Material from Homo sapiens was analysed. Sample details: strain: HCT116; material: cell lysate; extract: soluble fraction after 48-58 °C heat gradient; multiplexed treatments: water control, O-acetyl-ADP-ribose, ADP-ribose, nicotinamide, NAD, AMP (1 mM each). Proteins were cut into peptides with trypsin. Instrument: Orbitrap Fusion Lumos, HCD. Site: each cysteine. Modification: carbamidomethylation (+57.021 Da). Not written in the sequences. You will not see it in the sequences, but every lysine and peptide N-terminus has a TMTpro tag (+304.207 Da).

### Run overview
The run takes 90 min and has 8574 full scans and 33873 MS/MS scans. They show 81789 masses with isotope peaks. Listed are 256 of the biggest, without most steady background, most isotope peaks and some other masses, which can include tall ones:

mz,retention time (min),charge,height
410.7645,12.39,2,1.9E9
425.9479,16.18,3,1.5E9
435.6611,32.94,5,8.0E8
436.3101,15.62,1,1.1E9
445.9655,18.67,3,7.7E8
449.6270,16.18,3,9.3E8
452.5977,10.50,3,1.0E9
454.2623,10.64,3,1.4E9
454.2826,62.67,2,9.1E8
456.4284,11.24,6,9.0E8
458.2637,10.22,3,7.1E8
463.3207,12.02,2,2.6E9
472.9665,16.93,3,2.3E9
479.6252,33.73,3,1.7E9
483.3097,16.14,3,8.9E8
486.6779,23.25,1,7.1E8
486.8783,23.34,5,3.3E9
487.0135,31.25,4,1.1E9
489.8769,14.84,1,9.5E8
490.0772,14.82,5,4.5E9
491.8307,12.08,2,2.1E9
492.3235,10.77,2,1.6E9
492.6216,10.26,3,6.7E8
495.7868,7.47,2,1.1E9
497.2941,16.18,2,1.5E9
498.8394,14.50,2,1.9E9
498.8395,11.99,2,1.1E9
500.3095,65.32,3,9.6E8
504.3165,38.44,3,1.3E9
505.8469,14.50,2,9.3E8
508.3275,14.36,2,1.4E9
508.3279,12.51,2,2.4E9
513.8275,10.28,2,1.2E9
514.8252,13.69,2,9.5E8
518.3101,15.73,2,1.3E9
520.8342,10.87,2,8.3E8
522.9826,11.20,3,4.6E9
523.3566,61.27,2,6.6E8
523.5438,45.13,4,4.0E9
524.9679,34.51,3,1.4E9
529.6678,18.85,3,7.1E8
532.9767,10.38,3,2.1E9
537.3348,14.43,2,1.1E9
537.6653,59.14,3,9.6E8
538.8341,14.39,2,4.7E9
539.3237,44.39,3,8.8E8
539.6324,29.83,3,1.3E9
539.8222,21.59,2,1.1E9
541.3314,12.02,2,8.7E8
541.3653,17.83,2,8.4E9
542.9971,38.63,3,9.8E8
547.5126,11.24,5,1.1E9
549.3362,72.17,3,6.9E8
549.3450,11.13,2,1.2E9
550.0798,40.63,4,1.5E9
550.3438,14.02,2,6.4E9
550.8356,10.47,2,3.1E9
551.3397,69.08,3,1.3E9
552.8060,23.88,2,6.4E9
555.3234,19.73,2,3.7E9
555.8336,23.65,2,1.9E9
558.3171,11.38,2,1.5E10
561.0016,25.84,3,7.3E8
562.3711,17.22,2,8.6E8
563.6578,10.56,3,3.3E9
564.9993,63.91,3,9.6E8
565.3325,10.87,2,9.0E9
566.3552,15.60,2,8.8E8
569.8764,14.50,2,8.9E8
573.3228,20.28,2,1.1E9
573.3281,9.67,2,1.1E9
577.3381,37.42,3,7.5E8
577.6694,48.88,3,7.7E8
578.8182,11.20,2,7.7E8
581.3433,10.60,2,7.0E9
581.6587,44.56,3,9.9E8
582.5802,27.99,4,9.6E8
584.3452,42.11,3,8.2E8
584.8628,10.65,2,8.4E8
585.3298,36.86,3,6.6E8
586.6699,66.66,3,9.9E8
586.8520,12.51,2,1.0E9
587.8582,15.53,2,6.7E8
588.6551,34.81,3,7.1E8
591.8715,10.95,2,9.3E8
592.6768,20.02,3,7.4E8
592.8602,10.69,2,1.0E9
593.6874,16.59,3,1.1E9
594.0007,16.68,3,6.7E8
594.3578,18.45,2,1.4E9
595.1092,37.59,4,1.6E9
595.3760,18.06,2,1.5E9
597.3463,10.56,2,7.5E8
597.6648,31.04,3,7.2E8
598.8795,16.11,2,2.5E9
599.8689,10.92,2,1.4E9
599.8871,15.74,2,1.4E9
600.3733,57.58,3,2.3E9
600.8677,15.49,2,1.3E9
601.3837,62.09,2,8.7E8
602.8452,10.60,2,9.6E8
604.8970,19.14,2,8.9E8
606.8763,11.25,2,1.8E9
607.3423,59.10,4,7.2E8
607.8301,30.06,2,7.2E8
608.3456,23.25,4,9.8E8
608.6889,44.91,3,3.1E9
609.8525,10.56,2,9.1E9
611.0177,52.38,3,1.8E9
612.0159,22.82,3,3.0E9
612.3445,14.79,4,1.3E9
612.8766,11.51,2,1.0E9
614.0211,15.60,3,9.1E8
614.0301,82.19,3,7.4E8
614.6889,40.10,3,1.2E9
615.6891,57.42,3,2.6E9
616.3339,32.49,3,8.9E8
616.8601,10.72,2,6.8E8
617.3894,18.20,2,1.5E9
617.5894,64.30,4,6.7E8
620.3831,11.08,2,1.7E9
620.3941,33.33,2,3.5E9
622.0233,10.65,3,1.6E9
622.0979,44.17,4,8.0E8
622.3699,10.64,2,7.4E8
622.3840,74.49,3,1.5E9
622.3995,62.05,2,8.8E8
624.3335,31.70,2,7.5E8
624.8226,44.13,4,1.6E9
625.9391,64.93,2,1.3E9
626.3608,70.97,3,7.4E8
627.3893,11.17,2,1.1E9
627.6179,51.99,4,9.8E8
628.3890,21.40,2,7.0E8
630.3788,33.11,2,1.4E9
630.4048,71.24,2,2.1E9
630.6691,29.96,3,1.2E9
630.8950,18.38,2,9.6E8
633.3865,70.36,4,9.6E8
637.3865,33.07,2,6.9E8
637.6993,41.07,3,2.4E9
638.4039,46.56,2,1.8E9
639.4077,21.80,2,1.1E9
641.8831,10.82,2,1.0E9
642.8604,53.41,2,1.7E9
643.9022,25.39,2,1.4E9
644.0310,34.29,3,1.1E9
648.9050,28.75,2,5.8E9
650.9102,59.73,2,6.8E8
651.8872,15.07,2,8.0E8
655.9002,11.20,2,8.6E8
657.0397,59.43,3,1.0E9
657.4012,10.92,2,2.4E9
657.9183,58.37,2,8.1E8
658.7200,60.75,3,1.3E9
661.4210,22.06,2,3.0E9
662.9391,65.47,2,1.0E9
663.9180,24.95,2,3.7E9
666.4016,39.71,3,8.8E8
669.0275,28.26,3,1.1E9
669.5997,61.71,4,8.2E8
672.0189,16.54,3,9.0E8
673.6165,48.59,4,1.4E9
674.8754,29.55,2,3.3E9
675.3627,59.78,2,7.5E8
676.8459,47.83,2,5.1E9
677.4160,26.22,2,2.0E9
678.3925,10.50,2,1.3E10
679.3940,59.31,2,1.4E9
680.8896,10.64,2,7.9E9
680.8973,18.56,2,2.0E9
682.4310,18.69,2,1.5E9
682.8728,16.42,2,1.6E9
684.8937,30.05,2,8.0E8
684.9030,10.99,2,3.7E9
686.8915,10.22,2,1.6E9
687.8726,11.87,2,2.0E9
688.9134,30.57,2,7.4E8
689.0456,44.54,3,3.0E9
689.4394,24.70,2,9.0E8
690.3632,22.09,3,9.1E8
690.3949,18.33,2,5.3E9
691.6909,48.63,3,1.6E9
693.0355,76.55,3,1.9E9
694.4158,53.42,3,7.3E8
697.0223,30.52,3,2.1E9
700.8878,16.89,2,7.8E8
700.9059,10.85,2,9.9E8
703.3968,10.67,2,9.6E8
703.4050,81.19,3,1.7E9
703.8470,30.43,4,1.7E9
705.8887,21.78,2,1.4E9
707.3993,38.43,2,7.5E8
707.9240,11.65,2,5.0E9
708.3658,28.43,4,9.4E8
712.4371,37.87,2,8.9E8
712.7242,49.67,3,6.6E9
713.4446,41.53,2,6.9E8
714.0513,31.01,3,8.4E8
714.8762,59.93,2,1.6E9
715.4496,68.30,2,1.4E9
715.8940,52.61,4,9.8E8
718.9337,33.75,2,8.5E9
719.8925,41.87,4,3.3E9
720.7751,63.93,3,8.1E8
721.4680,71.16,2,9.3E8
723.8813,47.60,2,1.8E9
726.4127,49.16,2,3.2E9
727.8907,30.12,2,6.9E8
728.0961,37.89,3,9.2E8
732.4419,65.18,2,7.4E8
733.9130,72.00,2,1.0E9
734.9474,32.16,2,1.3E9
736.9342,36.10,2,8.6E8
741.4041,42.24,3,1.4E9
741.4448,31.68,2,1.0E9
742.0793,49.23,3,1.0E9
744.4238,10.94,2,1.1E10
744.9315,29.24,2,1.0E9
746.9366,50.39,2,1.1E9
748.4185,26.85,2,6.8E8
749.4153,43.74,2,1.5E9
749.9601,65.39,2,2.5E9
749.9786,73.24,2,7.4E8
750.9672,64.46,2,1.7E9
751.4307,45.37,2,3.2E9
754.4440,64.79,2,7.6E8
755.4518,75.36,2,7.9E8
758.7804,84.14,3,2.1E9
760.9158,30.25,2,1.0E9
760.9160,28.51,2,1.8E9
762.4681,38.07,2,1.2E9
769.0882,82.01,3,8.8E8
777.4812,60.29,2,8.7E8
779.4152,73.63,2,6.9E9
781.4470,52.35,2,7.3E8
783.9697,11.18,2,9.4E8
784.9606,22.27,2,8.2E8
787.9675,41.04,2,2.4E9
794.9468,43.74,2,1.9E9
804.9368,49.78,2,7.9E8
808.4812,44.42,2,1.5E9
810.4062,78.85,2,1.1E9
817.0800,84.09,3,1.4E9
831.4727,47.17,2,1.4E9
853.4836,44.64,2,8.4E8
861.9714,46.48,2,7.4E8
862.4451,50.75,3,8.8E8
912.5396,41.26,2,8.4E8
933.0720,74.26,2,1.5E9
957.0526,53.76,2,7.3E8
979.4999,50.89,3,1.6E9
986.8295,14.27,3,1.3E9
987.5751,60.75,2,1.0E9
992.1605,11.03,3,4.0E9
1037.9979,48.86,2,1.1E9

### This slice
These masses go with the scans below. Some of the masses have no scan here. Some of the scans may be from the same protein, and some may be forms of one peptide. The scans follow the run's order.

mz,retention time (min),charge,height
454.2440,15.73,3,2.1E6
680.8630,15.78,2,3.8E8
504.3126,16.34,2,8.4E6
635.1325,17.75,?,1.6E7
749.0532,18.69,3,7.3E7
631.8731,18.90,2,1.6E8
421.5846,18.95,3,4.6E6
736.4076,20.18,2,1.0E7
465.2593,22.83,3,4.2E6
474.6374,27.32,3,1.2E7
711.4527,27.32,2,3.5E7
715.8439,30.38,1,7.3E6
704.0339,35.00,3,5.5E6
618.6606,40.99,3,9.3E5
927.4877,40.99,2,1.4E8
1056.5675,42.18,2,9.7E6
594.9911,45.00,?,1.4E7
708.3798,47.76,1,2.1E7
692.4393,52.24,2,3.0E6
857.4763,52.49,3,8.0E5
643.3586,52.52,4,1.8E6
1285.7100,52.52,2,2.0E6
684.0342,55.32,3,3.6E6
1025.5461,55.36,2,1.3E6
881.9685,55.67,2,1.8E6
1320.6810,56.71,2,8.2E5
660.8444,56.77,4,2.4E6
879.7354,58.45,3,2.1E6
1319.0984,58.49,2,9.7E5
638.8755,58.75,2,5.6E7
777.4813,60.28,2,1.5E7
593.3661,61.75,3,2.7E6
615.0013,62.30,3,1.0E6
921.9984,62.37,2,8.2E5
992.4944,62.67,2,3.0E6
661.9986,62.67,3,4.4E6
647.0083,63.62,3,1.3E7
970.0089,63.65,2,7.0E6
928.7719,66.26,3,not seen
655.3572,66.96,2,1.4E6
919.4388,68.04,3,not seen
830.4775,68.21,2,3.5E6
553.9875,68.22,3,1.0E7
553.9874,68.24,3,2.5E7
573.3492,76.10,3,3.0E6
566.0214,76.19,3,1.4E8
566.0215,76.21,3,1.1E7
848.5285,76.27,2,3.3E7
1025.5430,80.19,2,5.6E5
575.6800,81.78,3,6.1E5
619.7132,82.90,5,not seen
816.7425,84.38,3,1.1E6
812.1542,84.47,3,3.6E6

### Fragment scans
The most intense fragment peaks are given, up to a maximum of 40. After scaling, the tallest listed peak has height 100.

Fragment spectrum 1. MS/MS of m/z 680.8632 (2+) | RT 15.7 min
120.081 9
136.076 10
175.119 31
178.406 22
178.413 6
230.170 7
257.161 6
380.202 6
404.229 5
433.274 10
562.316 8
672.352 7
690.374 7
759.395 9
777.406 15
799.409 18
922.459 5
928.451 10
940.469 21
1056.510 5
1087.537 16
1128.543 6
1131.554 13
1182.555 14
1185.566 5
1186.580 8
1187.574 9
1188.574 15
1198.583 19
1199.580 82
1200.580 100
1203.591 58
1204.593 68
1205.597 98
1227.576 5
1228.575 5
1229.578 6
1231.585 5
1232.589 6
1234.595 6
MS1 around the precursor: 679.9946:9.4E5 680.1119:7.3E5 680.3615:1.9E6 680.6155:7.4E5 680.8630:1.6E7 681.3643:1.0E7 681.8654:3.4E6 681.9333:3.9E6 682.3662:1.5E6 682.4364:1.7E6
Fragment annotation: 175.119 y1, 799.409 y6, 928.451 y7, 433.274 b1, 562.316 b2, 690.374 b3, 777.406 b4, 940.469 b5, 1087.537 b6, 257.161 y2-17, 404.229 y3-17, 759.395 b4-18, 922.459 b5-18, 672.352 precursor-17^2, 120.081 immonium F, 136.076 immonium Y
First choice: QEQSYFVR (99%)

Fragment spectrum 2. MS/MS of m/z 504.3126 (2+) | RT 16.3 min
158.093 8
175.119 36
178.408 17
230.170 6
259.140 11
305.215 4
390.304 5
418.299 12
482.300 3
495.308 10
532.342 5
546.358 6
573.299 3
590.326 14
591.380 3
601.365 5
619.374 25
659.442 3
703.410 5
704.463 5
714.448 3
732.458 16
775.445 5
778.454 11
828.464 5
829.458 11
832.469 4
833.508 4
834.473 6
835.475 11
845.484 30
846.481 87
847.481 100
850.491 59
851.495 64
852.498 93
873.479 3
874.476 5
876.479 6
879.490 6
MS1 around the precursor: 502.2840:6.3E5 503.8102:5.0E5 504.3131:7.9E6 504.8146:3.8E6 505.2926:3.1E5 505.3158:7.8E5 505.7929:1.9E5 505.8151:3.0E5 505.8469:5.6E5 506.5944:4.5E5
Fragment annotation: 175.119 y1, 590.326 y6, 418.299 b1, 532.342 b3, 619.374 b4, 732.458 b5, 833.508 b6, 158.093 y1-17, 259.140 y2-17, 573.299 y6-17, 601.365 b4-18, 714.448 b5-18, 390.304 a1, 591.380 a4, 704.463 a5, 495.308 precursor-18^2, 305.215 tag ion
First choice: LGGSLTR (98%)

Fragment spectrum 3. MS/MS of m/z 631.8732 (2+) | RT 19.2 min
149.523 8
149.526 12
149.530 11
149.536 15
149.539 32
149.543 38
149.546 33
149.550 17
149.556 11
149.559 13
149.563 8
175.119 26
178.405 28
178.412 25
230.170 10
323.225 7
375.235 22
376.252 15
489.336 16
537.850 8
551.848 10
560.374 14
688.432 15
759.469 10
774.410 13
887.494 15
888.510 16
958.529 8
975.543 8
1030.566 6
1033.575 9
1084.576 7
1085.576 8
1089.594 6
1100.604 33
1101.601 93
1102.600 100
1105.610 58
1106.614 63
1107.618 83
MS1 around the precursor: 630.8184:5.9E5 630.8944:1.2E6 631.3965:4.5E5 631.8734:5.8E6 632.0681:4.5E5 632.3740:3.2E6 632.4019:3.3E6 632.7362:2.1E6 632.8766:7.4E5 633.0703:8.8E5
Fragment annotation: 175.119 y1, 375.235 y3, 774.410 y7, 887.494 y8, 376.252 b1, 489.336 b2, 560.374 b3, 688.432 b4, 759.469 b5, 888.510 b6, 975.543 b7
First choice: AIAQAESLR (99%)

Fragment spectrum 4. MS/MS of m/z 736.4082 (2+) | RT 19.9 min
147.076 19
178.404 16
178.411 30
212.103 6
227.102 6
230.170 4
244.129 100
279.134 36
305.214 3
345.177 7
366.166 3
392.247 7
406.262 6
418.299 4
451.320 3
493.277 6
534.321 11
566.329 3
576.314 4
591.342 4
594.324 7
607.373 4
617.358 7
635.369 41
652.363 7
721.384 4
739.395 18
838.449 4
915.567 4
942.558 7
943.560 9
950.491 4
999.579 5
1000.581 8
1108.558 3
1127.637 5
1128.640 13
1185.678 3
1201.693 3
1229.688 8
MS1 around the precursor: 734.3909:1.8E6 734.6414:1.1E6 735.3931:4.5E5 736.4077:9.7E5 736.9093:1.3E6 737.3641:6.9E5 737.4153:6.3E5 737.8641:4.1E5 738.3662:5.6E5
Fragment annotation: 147.076 y1, 244.129 y2, 345.177 y3, 406.262 b1, 534.321 b2, 635.369 b3, 942.558 b6, 999.579 b7, 1127.637 b8, 227.102 y2-17, 617.358 b3-18, 607.373 a3, 493.277 internal PPLGQ, 594.324 internal PPLGQT, 305.214 tag ion, 943.560 b6+i
First choice: TQTPPLGQTPQ (99%)

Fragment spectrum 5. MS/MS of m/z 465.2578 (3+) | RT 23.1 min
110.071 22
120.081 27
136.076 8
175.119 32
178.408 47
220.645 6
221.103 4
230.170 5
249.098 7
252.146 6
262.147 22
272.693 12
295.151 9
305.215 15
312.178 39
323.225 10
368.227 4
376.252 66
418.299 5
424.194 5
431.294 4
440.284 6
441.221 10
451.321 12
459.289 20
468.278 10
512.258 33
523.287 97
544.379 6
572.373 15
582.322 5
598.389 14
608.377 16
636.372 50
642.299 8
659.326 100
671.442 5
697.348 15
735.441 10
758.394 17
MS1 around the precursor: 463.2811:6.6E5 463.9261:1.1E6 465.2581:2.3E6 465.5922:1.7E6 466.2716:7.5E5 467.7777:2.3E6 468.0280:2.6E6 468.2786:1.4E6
Fragment annotation: 175.119 y1, 312.178 y2, 441.221 y3, 512.258 y4, 659.326 y5, 758.394 y6, 376.252 b1, 523.287 b2, 636.372 b3, 735.441 b4, 295.151 y2-17, 424.194 y3-17, 642.299 y5-17, 459.289 b2-64, 572.373 b3-64, 671.442 b4-64, 608.377 a3, 110.071 immonium H, 120.081 immonium F, 305.215 tag ion
First choice: AM(+15.99)LVFAEHR (99%)

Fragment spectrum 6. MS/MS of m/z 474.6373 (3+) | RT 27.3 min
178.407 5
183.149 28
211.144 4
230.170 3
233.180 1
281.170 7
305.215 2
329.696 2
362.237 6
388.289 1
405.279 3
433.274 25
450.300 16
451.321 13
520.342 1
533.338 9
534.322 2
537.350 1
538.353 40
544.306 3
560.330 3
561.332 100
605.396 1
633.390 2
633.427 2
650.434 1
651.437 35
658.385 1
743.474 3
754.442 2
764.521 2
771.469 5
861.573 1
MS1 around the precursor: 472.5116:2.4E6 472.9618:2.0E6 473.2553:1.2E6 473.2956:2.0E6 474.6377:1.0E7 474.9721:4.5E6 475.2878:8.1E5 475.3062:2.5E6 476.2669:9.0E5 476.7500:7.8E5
Fragment annotation: 451.321 y1, 538.353 y2, 651.437 y3, 764.521 y4, 861.573 y5, 362.237 b1, 433.274 b2, 561.332 b3, 658.385 b4, 771.469 b5, 520.342 y2-18, 633.427 y3-18, 544.306 b3-17, 754.442 b5-17, 405.279 a2, 533.338 a3, 743.474 a5, 183.149 internal PI-28, 211.144 internal PI, 305.215 tag ion
First choice: GAQPILSK (99%)

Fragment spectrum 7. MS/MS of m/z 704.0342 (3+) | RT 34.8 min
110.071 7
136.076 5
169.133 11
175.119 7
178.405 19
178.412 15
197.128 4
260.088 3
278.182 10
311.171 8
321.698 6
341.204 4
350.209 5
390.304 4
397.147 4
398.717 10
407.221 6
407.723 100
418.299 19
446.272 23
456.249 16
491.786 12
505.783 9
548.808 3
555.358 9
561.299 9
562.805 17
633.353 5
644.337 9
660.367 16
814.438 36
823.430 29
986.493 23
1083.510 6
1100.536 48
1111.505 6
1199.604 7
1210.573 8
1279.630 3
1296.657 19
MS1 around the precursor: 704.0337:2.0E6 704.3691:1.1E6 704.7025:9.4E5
Fragment annotation: 175.119 y1, 446.272 y4, 561.299 y5, 660.367 y6, 823.430 y7, 986.493 y8, 1100.536 y9, 1199.604 y10, 1296.657 y11, 418.299 b1, 555.358 b2, 278.182 b2^2, 321.698 b3^2, 350.209 b4^2, 814.438 b5, 407.723 b5^2, 456.249 b6^2, 505.783 b7^2, 562.805 b8^2, 644.337 b9^2, 1083.510 y9-17, 1279.630 y11-17, 341.204 b4-18^2, 398.717 b5-18^2, 390.304 a1, 169.133 internal PV-28, 197.128 internal PV, 260.088 internal SGD, 311.171 internal PVN, 397.147 internal HSGD, 110.071 immonium H, 136.076 immonium Y
First choice: IHSGDPVNYYVDTAVR (99%)

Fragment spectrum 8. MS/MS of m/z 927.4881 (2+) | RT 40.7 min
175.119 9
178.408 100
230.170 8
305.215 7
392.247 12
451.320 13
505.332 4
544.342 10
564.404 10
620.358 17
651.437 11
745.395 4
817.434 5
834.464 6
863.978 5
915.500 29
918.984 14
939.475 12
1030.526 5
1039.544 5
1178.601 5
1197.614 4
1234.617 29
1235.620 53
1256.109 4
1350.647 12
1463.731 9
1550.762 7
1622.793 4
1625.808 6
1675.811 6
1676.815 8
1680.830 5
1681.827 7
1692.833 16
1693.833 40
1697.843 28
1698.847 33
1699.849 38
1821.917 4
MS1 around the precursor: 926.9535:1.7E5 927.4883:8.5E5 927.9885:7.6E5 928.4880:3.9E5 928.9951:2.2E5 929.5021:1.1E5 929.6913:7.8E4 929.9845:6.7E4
Fragment annotation: 175.119 y1, 745.395 y6, 915.500 y8, 1030.526 y9, 1234.617 y11, 392.247 b1, 505.332 b2, 620.358 b3, 939.475 b6, 1178.601 b9-18, 305.215 tag ion
First choice: SLDGFDVASVQQQR (99%)

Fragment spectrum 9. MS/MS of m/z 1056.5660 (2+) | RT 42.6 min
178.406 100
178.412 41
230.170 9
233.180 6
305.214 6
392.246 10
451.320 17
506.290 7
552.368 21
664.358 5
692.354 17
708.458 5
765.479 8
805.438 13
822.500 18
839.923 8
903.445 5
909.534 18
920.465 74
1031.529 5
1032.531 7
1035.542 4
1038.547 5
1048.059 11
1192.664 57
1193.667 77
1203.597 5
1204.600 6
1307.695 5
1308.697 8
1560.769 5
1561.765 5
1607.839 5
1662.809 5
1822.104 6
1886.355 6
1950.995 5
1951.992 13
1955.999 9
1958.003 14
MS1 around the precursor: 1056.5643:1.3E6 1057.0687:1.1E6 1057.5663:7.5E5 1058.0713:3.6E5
Fragment annotation: 451.320 y1, 552.368 y2, 708.458 y4, 765.479 y5, 822.500 y6, 909.534 y7, 1192.664 y9, 1307.695 y10, 392.246 b1, 506.290 b2, 692.354 b4, 805.438 b5, 920.465 b6, 1203.597 b8, 1560.769 b13, 903.445 b6-17, 664.358 a4, 1048.059 precursor-17^2, 305.214 tag ion, 1193.667 y9+i, 1204.600 b8+i, 1561.765 b13+i
First choice: SNGELDPWSGGGVTK (99%)

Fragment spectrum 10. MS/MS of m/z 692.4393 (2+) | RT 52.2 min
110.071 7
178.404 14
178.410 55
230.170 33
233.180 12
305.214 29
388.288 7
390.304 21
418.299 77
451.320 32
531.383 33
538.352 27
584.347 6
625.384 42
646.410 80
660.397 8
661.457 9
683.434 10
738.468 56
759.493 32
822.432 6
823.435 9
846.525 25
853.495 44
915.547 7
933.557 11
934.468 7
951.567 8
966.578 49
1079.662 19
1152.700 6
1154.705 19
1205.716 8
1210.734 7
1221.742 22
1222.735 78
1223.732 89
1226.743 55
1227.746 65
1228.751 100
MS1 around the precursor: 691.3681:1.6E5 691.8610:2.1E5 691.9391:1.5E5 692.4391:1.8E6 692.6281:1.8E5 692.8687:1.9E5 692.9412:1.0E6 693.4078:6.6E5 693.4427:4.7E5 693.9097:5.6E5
Fragment annotation: 451.320 y1, 538.352 y2, 625.384 y3, 738.468 y4, 853.495 y5, 966.578 y6, 418.299 b1, 531.383 b2, 646.410 b3, 759.493 b4, 846.525 b5, 933.557 b6, 915.547 b6-18, 390.304 a1, 683.434 precursor-18^2, 305.214 tag ion
First choice: LIDLSSK (50%); else LIDISSK (50%)

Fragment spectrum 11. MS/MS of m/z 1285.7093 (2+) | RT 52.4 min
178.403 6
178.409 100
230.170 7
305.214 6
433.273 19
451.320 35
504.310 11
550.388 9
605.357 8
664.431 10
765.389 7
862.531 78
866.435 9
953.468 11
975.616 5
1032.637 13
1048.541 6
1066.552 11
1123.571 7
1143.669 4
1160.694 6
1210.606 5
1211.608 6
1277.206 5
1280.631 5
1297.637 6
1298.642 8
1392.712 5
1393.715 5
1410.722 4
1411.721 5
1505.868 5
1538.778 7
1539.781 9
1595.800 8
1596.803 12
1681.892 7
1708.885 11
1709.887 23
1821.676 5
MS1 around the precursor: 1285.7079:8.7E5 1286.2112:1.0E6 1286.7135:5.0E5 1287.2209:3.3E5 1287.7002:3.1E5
Fragment annotation: 451.320 y1, 550.388 y2, 664.431 y3, 862.531 y5, 975.616 y6, 1032.637 y7, 1160.694 y8, 433.273 b1, 504.310 b2, 605.357 b3, 765.389 b4, 866.435 b5, 953.468 b6, 1066.552 b7, 1123.571 b8, 1210.606 b9, 1297.637 b10, 1410.722 b11, 1538.778 b12, 1595.800 b13, 1708.885 b14, 1143.669 y8-17, 1048.541 b7-18, 1392.712 b11-18, 1277.206 precursor-17^2, 305.214 tag ion, 1211.608 b9+i, 1298.642 b10+i, 1393.715 b11-18+i, 1411.721 b11+i, 1539.781 b12+i, 1596.803 b13+i
First choice: QATCTSLGSSIQGLPTNVK (99%)

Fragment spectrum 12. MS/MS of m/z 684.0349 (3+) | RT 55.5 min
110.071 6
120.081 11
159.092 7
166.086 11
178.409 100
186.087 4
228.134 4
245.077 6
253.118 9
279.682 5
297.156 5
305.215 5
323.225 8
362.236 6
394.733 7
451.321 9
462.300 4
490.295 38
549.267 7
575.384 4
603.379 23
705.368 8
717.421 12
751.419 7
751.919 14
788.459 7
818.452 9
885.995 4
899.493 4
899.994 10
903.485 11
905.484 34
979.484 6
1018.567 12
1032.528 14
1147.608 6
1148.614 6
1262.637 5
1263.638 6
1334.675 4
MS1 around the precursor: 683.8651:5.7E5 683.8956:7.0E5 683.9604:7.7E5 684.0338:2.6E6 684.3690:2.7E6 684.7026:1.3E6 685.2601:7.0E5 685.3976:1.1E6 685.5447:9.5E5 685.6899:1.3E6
Fragment annotation: 166.086 y1, 253.118 y2, 549.267 y5, 705.368 y6, 818.452 y7, 905.484 y8, 1018.567 y9, 1147.608 y10, 1262.637 y11, 362.236 b1, 490.295 b2, 603.379 b3, 717.421 b4, 788.459 b5, 903.485 b6, 1032.528 b7, 751.419 b11^2, 899.493 b14^2, 462.300 a2, 575.384 a3, 186.087 internal NA, 228.134 internal LN, 245.077 internal DE, 297.156 internal PAQ, 120.081 immonium F, 305.215 tag ion, 1148.614 y10+i, 1263.638 y11+i
First choice: GQLNADEISLRPAQSF (99%)

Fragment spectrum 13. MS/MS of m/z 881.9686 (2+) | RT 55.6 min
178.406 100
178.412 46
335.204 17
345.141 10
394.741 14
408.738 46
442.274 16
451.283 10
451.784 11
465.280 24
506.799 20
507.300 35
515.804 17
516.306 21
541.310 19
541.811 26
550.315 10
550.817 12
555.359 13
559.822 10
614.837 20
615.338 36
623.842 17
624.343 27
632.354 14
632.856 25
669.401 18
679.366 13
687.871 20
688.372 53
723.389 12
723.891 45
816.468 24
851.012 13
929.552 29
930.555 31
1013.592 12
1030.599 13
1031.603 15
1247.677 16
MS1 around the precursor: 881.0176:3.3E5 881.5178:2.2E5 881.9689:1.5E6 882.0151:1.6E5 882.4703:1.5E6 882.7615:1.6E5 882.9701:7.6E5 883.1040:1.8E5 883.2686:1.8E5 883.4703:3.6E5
Fragment annotation: 442.274 b1, 555.359 b2, 669.401 b3, 816.468 b4, 929.552 b5, 1030.599 b6, 515.804 b6^2, 623.842 b8^2, 687.871 b9^2, 723.389 b10^2, 506.799 b6-18^2, 550.315 b7-18^2, 614.837 b8-18^2, 345.141 internal SEQ, 516.306 b6^2+i, 550.817 b7-18^2+i, 930.555 b5+i, 1031.603 b6+i
First choice: HLNFLTSEQALAD (99%)

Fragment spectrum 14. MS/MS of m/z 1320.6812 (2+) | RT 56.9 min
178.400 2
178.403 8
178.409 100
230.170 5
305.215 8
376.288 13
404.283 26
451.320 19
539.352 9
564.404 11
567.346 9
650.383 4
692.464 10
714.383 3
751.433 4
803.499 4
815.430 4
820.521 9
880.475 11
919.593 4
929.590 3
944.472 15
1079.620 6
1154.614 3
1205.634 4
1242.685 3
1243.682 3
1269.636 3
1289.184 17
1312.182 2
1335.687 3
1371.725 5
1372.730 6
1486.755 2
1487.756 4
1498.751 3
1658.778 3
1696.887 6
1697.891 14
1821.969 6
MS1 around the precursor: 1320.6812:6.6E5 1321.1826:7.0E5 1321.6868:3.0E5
Fragment annotation: 451.320 y1, 564.404 y2, 692.464 y3, 820.521 y4, 919.593 y5, 1079.620 y6, 1242.685 y7, 1371.725 y8, 1486.755 y9, 1696.887 y11, 404.283 b1, 567.346 b2, 714.383 b3, 815.430 b4, 944.472 b5, 1154.614 b7, 1269.636 b8, 803.499 y4-17, 650.383 b3-64, 751.433 b4-64, 880.475 b5-64, 1205.634 b8-64, 376.288 a1, 539.352 a2, 305.215 tag ion, 1243.682 y7+i, 1372.730 y8+i, 1487.756 y9+i
First choice: VYM(+15.99)TEPIDEYCVQQLK (99%)

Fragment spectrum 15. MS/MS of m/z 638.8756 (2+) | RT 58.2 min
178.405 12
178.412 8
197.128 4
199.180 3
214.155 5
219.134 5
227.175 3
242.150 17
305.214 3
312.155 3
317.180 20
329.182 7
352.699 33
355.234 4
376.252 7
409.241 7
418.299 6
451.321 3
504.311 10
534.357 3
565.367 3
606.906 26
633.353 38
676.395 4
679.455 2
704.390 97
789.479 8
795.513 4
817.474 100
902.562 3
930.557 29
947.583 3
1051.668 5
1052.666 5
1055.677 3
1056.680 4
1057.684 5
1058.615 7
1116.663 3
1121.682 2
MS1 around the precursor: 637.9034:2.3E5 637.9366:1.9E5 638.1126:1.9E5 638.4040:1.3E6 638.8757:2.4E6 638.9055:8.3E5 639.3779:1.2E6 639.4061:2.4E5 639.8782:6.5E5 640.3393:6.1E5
Fragment annotation: 219.134 y2, 376.252 b1, 504.311 b2, 633.353 b3, 704.390 b4, 817.474 b5, 930.557 b6, 1058.615 b7, 329.182 y3-18, 676.395 a4, 789.479 a5, 902.562 a6, 199.180 internal LL-28, 214.155 internal LQ-28, 227.175 internal LL, 242.150 internal LQ, 355.234 internal LLQ, 305.214 tag ion
First choice: AQEALLQLS (99%)

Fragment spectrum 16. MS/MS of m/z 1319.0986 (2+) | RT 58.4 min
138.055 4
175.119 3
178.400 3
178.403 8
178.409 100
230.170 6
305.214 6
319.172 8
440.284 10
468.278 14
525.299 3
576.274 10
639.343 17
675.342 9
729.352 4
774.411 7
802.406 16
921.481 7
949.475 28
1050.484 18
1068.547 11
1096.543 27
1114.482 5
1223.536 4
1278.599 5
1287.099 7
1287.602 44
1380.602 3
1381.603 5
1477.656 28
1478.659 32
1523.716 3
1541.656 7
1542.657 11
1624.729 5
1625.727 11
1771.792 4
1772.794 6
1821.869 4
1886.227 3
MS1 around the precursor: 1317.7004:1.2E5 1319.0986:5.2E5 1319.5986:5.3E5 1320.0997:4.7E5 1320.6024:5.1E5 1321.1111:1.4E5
Fragment annotation: 175.119 y1, 319.172 y3, 576.274 y6, 675.342 y7, 1114.482 y10, 1541.656 y15, 468.278 b1, 525.299 b2, 639.343 b3, 802.406 b4, 949.475 b5, 1096.543 b6, 1523.716 b11, 1050.484 y10-64, 1380.602 y14-64, 1477.656 y15-64, 1624.729 y16-64, 1771.792 y17-64, 440.284 a1, 774.411 a4, 921.481 a5, 1068.547 a6, 1287.099 precursor-64^2, 305.214 tag ion, 1478.659 y15-64+i, 1542.657 y15+i, 1772.794 y17-64+i
First choice: YGNYFFPGTGDM(+15.99)YEVGAESGR (99%)

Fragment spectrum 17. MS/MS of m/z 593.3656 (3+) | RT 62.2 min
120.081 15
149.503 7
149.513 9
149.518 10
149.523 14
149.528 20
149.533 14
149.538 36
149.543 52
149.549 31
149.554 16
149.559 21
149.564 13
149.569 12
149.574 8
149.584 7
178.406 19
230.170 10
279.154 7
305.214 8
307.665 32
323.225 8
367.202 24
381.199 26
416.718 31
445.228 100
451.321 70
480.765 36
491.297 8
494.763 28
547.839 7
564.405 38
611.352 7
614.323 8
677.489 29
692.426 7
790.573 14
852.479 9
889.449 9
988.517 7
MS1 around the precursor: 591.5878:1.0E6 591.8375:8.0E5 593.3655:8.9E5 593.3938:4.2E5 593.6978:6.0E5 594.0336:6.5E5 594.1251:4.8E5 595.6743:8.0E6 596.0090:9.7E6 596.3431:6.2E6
Fragment annotation: 451.321 y1, 564.405 y2, 677.489 y3, 790.573 y4, 279.154 b2^2, 614.323 b3, 307.665 b3^2, 381.199 b4^2, 416.718 b5^2, 889.449 b6, 445.228 b6^2, 988.517 b7, 494.763 b7^2, 120.081 immonium F, 305.214 tag ion
First choice: DHGFAGVILIK (99%)

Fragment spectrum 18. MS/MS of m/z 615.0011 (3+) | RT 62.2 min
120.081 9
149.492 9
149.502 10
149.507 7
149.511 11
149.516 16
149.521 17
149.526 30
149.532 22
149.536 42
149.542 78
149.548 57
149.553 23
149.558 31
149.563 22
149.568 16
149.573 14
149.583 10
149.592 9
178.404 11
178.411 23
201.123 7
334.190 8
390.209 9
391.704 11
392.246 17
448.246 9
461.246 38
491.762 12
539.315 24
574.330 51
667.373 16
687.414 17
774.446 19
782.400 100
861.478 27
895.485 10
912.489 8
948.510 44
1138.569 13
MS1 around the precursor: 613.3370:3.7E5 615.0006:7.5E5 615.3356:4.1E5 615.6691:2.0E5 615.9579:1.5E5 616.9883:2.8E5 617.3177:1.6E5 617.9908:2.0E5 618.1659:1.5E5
Fragment annotation: 390.209 y3, 461.246 y4, 574.330 y5, 687.414 y6, 774.446 y7, 861.478 y8, 948.510 y9, 392.246 b1, 539.315 b2, 667.373 b3, 782.400 b4, 895.485 b5, 1138.569 b8-18, 201.123 internal LS, 120.081 immonium F
First choice: SFQDLSSSILAQSR (99%)

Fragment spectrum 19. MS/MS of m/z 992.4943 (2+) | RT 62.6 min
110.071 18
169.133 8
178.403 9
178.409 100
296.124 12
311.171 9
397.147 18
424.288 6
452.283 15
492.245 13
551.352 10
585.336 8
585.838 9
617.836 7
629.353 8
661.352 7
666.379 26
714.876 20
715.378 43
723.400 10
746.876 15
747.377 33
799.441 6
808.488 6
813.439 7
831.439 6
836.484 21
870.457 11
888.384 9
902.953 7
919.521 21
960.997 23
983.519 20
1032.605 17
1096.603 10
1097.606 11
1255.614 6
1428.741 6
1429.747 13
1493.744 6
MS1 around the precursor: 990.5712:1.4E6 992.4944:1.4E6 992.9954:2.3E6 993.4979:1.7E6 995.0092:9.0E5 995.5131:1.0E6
Fragment annotation: 296.124 y2, 492.245 y4, 888.384 y8, 452.283 b1, 551.352 b2, 666.379 b3, 723.400 b4, 836.484 b5, 983.519 b6, 1096.603 b7, 746.876 b11^2, 919.521 b6-64, 1032.605 b7-64, 1428.741 b11-64, 424.288 a1, 808.488 a5, 311.171 internal PVN, 397.147 internal HSGD, 110.071 immonium H, 1097.606 b7+i
First choice: FVDGLM(+15.99)IHSGDPVNY (99%)

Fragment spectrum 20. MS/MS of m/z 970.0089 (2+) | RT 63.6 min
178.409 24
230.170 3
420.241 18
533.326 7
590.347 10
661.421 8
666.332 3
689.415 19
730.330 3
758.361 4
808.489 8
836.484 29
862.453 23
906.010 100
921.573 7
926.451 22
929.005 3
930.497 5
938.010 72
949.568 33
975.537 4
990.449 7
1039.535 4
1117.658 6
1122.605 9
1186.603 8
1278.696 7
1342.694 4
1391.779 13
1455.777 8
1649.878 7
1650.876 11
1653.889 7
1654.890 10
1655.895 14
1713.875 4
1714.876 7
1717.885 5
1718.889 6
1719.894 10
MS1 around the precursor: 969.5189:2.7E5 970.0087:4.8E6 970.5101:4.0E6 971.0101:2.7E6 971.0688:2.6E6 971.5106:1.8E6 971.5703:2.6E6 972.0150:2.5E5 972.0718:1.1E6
Fragment annotation: 990.449 y9, 420.241 b1, 533.326 b2, 590.347 b3, 689.415 b4, 836.484 b5, 949.568 b6, 1117.658 b8, 758.361 y7-64, 926.451 y9-64, 1039.535 y10-64, 1186.603 y11-64, 1342.694 y13-64, 1455.777 y14-64, 661.421 a4, 808.489 a5, 921.573 a6, 938.010 precursor-64^2
First choice: DLGVFIPAPM(+15.99)AQGM(+15.99)R (99%)

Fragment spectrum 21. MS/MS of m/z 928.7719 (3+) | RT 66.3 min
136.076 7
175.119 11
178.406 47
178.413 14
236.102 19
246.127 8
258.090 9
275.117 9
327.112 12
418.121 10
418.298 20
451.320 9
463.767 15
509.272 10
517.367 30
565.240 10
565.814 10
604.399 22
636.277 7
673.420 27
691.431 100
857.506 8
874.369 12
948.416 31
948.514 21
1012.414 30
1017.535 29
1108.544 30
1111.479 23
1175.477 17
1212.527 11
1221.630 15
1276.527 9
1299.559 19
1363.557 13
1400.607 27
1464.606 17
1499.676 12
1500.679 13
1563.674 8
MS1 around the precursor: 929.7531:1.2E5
Fragment annotation: 175.119 y1, 565.240 y4, 636.277 y5, 1012.414 y8, 1175.477 y9, 1276.527 y10, 1363.557 y11, 1464.606 y12, 1563.674 y13, 418.298 b1, 517.367 b2, 604.399 b3, 691.431 b4, 948.514 b6, 1108.544 b7, 1221.630 b8, 948.416 y8-64, 1111.479 y9-64, 1212.527 y10-64, 1299.559 y11-64, 1400.607 y12-64, 1499.676 y13-64, 673.420 b4-18, 258.090 internal PC, 418.121 internal PCC, 136.076 immonium Y, 1500.679 y13-64+i
First choice: LVSSPCCIVTSTYGW(+31.99)TANM(+15.99)ER (85%)

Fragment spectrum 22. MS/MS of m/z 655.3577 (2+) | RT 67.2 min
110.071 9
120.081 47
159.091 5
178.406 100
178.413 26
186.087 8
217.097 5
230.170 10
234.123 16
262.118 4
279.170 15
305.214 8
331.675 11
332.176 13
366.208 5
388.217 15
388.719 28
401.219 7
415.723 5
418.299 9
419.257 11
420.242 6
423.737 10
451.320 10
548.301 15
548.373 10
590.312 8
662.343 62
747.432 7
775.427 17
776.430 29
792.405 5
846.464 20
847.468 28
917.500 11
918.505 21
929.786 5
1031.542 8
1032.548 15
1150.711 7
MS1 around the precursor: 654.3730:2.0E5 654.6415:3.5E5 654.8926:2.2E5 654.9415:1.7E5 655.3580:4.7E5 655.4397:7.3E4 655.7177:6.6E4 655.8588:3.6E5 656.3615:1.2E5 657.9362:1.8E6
Fragment annotation: 279.170 y2, 419.257 b1, 548.301 b2, 662.343 b3, 775.427 b4, 846.464 b5, 917.500 b6, 1031.542 b7, 747.432 a4, 120.081 immonium F, 305.214 tag ion
First choice: NENLAANFL (99%)

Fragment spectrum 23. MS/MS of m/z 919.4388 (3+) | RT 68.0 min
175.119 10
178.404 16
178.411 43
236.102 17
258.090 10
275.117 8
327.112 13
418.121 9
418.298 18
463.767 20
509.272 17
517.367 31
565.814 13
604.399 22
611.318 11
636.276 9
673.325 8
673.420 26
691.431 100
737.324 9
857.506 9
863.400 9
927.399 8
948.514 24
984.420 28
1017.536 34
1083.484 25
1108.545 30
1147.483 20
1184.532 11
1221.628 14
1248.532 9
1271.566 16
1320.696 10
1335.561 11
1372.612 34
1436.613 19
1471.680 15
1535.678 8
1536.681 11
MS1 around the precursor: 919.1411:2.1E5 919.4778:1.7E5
Against scan 21, this peptide measures about 28.00 Da lighter. The peaks in common include that scan's b2, b3, b4, b6, b7, b8, y1 and y5. Moved by the same mass: scan 21's y8 to 984.420, y9 to 1147.483, y10 to 1248.532, y11 to 1335.561, y12 to 1436.613.
Fragment annotation: 175.119 y1, 636.276 y5, 737.324 y6, 927.399 y7, 984.420 y8, 1147.483 y9, 1248.532 y10, 1335.561 y11, 1436.613 y12, 1535.678 y13, 418.298 b1, 517.367 b2, 604.399 b3, 691.431 b4, 948.514 b6, 1108.545 b7, 1221.628 b8, 1320.696 b9, 673.325 y6-64, 863.400 y7-64, 1083.484 y9-64, 1184.532 y10-64, 1271.566 y11-64, 1372.612 y12-64, 1471.680 y13-64, 673.420 b4-18, 258.090 internal PC, 418.121 internal PCC, 1536.681 y13+i
First choice: LVSSPCCIVTSTYGW(+3.99)TANM(+15.99)ER (90%)

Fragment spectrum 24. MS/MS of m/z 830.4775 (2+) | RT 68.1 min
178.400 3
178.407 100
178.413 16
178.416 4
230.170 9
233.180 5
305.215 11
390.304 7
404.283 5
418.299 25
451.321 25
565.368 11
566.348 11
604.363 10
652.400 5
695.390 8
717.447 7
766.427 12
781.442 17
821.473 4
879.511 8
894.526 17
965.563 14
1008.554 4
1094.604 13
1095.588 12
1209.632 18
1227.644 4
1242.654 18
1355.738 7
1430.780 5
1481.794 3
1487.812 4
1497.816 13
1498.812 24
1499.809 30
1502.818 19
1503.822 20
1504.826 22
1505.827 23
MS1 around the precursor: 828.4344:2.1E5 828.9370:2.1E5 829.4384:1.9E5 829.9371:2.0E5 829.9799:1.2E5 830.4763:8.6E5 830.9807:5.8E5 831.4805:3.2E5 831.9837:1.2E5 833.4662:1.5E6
Fragment annotation: 451.321 y1, 566.348 y2, 695.390 y3, 766.427 y4, 879.511 y5, 1008.554 y6, 1095.588 y7, 1242.654 y8, 418.299 b1, 565.368 b2, 652.400 b3, 781.442 b4, 894.526 b5, 965.563 b6, 1094.604 b7, 1209.632 b8, 390.304 a1, 821.473 precursor-18^2, 305.215 tag ion
First choice: LFSELAEDK (99%)

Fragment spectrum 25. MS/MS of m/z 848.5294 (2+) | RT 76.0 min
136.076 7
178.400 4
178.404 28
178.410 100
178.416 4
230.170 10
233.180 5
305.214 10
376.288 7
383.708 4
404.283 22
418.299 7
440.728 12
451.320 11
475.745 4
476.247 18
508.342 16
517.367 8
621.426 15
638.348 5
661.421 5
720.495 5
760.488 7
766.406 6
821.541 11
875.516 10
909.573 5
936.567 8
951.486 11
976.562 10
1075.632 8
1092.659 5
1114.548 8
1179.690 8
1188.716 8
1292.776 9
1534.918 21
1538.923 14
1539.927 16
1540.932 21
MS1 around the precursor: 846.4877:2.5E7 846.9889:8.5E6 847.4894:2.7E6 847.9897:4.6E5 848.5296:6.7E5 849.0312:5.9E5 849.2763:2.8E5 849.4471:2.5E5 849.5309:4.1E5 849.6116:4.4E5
Fragment annotation: 451.320 y1, 508.342 y2, 621.426 y3, 720.495 y4, 821.541 y5, 936.567 y6, 1092.659 y8, 1179.690 y9, 1292.776 y10, 404.283 b1, 517.367 b2, 661.421 b4, 760.488 b5, 875.516 b6, 976.562 b7, 1075.632 b8, 1188.716 b9, 376.288 a1, 305.214 tag ion
First choice: VLSGVDTVLGK (99%)

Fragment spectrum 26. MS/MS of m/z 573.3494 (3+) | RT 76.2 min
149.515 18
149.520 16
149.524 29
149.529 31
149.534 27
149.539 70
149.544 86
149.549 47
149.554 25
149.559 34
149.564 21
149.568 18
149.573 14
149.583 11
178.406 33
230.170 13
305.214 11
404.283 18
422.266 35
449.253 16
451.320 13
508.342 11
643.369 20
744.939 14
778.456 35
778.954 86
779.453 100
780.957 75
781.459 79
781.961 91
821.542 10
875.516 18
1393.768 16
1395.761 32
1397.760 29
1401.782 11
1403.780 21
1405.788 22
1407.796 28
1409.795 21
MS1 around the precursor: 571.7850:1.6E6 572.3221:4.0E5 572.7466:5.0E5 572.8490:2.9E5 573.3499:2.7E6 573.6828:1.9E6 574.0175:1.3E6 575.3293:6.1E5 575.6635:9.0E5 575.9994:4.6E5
Fragment annotation: 451.320 y1, 508.342 y2, 821.542 y5, 404.283 b1, 305.214 tag ion
First choice: VLSGVDTVLGK, carrying a sodium ion in place of a proton (+21.982 Da) at an undetermined site (40%)

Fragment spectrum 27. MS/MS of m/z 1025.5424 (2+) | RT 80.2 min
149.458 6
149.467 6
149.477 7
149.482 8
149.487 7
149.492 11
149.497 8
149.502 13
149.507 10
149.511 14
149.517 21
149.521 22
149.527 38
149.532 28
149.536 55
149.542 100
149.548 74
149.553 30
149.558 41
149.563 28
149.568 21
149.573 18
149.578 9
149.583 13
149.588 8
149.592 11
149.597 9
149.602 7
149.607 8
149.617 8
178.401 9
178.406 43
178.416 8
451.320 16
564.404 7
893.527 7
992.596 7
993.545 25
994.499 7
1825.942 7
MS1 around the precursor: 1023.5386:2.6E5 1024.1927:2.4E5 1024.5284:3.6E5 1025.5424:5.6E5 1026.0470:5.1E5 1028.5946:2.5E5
Fragment annotation: 451.320 y1, 564.404 y2, 893.527 y5, 992.596 y6, 994.499 b6-64, 993.545 precursor-64^2
First choice: TGFM(+15.99)WDVAEELK (55%)

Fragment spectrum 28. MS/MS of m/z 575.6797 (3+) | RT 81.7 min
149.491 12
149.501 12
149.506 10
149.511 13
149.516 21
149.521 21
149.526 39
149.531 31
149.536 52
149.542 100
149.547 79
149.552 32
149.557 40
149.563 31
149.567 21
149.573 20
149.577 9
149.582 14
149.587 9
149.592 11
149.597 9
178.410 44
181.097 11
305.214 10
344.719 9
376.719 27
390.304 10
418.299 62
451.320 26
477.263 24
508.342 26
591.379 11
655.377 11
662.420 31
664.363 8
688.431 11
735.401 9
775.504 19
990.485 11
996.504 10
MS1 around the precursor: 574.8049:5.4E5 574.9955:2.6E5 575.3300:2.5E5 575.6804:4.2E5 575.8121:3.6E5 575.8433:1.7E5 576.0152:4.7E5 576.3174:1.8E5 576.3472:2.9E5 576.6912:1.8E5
Fragment annotation: 451.320 y1, 508.342 y2, 655.377 y3, 376.719 y4^2, 418.299 b1, 662.420 b3, 775.504 b4, 591.379 y3-64, 688.431 y4-64, 735.401 y4-17, 344.719 y4-64^2, 390.304 a1, 305.214 tag ion
First choice: LPFLPTPM(+15.99)GK (99%)

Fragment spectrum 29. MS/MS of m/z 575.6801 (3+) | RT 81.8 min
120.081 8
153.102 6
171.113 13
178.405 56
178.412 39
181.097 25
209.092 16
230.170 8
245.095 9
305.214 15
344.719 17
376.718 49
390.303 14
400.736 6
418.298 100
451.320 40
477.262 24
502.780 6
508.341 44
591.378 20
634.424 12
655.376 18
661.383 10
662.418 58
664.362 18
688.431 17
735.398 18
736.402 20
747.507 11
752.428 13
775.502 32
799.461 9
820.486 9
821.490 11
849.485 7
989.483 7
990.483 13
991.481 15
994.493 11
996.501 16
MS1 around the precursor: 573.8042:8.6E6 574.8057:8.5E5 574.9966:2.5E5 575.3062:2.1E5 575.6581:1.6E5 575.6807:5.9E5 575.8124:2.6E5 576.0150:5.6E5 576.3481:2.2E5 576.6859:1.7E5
The same precursor as scan 28 and at about the same time. Recurring here: scan 28's b1, b3, b4, y1, y2, y3 and y4^2.
Fragment annotation: 451.320 y1, 508.341 y2, 655.376 y3, 752.428 y4, 376.718 y4^2, 418.298 b1, 662.418 b3, 775.502 b4, 591.378 y3-64, 688.431 y4-64, 735.398 y4-17, 344.719 y4-64^2, 390.303 a1, 634.424 a3, 747.507 a4, 245.095 internal PM(+15.99), 120.081 immonium F, 305.214 tag ion
First choice: LPFLPTPM(+15.99)GK (99%)

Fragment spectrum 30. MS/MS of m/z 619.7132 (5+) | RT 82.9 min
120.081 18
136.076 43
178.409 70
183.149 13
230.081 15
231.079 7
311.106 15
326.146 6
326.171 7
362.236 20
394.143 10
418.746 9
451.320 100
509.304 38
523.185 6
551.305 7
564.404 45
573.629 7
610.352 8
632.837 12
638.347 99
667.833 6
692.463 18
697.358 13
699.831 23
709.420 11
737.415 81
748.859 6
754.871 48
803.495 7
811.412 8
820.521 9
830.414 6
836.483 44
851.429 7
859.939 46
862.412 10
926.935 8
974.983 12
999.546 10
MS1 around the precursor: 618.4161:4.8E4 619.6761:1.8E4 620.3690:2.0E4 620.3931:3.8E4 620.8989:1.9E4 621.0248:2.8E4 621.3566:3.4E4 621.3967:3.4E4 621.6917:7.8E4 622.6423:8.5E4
Fragment annotation: none made
First choice: unassigned

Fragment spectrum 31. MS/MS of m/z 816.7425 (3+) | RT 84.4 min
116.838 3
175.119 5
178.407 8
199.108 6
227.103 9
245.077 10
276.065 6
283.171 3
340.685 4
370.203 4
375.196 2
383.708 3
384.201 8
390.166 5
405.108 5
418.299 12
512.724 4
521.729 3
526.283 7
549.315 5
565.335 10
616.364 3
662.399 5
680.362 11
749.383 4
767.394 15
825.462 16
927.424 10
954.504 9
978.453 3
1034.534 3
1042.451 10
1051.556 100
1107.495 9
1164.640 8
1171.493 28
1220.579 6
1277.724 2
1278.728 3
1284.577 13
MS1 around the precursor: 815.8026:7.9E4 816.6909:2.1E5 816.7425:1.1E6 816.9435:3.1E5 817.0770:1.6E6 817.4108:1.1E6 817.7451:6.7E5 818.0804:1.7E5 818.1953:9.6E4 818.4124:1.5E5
Fragment annotation: 175.119 y1, 549.315 y4, 662.399 y5, 825.462 y6, 954.504 y7, 1051.556 y8, 526.283 y8^2, 1164.640 y9, 1277.724 y10, 418.299 b1, 565.335 b2, 680.362 b3, 767.394 b4, 927.424 b5, 1042.451 b6, 1171.493 b7, 1284.577 b8, 1034.534 y8-17, 616.364 b3-64, 749.383 b4-18, 978.453 b6-64, 1107.495 b7-64, 1220.579 b8-64, 199.108 internal PE-28, 227.103 internal PE, 245.077 internal DE, 276.065 internal CD, 390.166 internal PEY, 405.108 internal CDE, 1278.728 y10+i
First choice: IM(+15.99)DSCDELIPEYLNFIR (99%)

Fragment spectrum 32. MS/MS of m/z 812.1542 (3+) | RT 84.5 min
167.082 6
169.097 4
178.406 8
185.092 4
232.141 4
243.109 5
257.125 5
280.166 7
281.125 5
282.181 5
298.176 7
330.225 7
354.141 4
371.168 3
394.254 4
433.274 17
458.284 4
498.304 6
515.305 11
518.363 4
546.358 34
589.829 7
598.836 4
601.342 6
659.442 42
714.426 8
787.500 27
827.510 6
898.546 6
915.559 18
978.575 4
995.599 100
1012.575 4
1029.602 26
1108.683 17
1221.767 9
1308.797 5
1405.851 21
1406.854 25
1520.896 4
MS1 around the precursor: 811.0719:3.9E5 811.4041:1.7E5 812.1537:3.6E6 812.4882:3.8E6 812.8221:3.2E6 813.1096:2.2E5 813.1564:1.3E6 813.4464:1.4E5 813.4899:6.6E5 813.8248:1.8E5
Fragment annotation: 232.141 y2, 601.342 y5, 714.426 y6, 827.510 y7, 898.546 y8, 995.599 y9, 498.304 y9^2, 1108.683 y10, 1221.767 y11, 1308.797 y12, 1405.851 y13, 433.274 b1, 546.358 b2, 659.442 b3, 787.500 b4, 915.559 b5, 1029.602 b6, 978.575 y9-17, 1012.575 b6-17, 518.363 a2, 167.082 internal PS-18, 169.097 internal PA, 185.092 internal PS, 243.109 internal QN, 257.125 internal QQ, 280.166 internal PSL-18, 282.181 internal LPA, 298.176 internal PSL, 371.168 internal QQN, 1406.854 y13+i
First choice: QIIQQNPSLLPALLQQIGR (99%)

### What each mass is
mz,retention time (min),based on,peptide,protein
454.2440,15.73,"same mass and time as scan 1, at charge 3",QEQSYFVR,PLIN3
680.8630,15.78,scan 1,QEQSYFVR,PLIN3
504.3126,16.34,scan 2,LGGSLTR,CAPZB
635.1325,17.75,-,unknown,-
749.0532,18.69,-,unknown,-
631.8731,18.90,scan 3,AIAQAESLR,RPS3
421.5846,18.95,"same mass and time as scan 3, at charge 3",AIAQAESLR,RPS3
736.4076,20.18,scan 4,TQTPPLGQTPQ,EIF4G2
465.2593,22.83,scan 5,AM(+15.99)LVFAEHR,PRCP
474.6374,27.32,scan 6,GAQPILSK,PLIN3
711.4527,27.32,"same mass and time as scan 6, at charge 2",GAQPILSK,PLIN3
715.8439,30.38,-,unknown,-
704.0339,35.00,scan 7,IHSGDPVNYYVDTAVR,RPS3
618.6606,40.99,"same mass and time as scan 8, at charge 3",SLDGFDVASVQQQR,PLIN3
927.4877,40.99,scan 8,SLDGFDVASVQQQR,PLIN3
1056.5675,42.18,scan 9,SNGELDPWSGGGVTK,PRCP
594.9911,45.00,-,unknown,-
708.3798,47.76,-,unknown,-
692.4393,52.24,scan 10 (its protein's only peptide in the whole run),LIDLSSK (I or L uncertain),RP1 (or a close relative) (rests on one peptide)
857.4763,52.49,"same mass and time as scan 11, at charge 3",QATCTSLGSSIQGLPTNVK,PLIN3
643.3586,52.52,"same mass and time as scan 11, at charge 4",QATCTSLGSSIQGLPTNVK,PLIN3
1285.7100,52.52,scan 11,QATCTSLGSSIQGLPTNVK,PLIN3
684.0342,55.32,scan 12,GQLNADEISLRPAQSF,EIF4G2
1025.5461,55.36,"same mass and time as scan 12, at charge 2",GQLNADEISLRPAQSF,EIF4G2
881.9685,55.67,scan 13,HLNFLTSEQALAD,PRCP
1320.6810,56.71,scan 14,VYM(+15.99)TEPIDEYCVQQLK,HSP90AB1 (or a close relative)
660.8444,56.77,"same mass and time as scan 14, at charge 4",VYM(+15.99)TEPIDEYCVQQLK,HSP90AB1 (or a close relative)
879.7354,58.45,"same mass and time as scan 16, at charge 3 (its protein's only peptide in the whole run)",YGNYFFPGTGDM(+15.99)YEVGAESGR,HDAC3 (rests on one peptide)
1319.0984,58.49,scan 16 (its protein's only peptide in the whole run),YGNYFFPGTGDM(+15.99)YEVGAESGR,HDAC3 (rests on one peptide)
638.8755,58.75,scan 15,AQEALLQLS,PLIN3
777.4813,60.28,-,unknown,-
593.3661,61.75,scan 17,DHGFAGVILIK,CAPZB
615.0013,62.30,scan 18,SFQDLSSSILAQSR,PLIN3
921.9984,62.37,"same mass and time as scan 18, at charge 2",SFQDLSSSILAQSR,PLIN3
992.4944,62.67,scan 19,FVDGLM(+15.99)IHSGDPVNY,RPS3
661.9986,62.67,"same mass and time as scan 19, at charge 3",FVDGLM(+15.99)IHSGDPVNY,RPS3
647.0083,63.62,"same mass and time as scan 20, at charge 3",DLGVFIPAPM(+15.99)AQGM(+15.99)R,EIF4G2
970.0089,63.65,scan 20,DLGVFIPAPM(+15.99)AQGM(+15.99)R,EIF4G2
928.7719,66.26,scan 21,LVSSPCCIVTSTYGW(+31.99)TANM(+15.99)ER,HSP90AB1
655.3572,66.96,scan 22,NENLAANFL,RAD23B (or a close relative)
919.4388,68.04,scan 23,LVSSPCCIVTSTYGW(+3.99)TANM(+15.99)ER,HSP90AB1
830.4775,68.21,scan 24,LFSELAEDK,HSP90AB1
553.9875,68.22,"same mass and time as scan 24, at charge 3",LFSELAEDK,HSP90AB1
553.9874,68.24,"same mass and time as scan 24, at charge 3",LFSELAEDK,HSP90AB1
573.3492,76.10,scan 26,"VLSGVDTVLGK plus a sodium ion in place of a proton (+21.982 Da), site not determined (only a guess)","PLIN3, if the peptide is right"
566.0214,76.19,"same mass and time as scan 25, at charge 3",VLSGVDTVLGK,PLIN3
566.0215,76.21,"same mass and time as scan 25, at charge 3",VLSGVDTVLGK,PLIN3
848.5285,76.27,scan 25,VLSGVDTVLGK,PLIN3
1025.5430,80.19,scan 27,TGFM(+15.99)WDVAEELK (uncertain),"PRCP, if the peptide is right"
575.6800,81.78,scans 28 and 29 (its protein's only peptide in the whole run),LPFLPTPM(+15.99)GK,HACL1 (rests on one peptide)
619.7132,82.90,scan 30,unknown,-
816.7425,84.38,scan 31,IM(+15.99)DSCDELIPEYLNFIR,HSP90AB1
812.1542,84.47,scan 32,QIIQQNPSLLPALLQQIGR,RAD23B

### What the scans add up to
- Scans 1, 6, 8, 11, 15, 18 and 25: 7 peptides of Perilipin-3 (PLIN3, O60664). These scans cover residues 77-84, 185-195, 217-238, 265-273, 338-356 and 378-391 of its 434 residues. Scan 26 may belong here too.
- Scans 2 and 17: 2 peptides of F-actin-capping protein subunit beta (CAPZB, P47756). These scans cover residues 125-135 and 189-195 of its 272 residues.
- Scans 3, 7 and 19: 3 peptides of Small ribosomal subunit protein uS3 (RPS3, P23396). These scans cover residues 98-106 and 152-173 of its 243 residues.
- Scans 4, 12 and 20: 3 peptides of Eukaryotic translation initiation factor 4 gamma 2 (EIF4G2, P78344). These scans cover residues 333-347, 465-480 and 506-516 of its 907 residues.
- Scans 5, 9 and 13: 3 peptides of Lysosomal Pro-X carboxypeptidase (PRCP, P42785). These scans cover residues 115-123, 141-153 and 425-439 of its 496 residues. Scan 27 may belong here too.
- Scans 14, 21, 23, 24 and 31: 4 peptides of Heat shock protein HSP 90-beta (HSP90AB1, P08238). These scans cover residues 362-378, 415-423, 511-526 and 584-604 of its 724 residues. 1 of the peptides could also come from a close relative.
- Scans 22 and 32: 2 peptides of UV excision repair protein RAD23 homolog B (RAD23B, P54727). These scans cover residues 290-308 and 393-401 of its 409 residues. 1 of the peptides could also come from a close relative.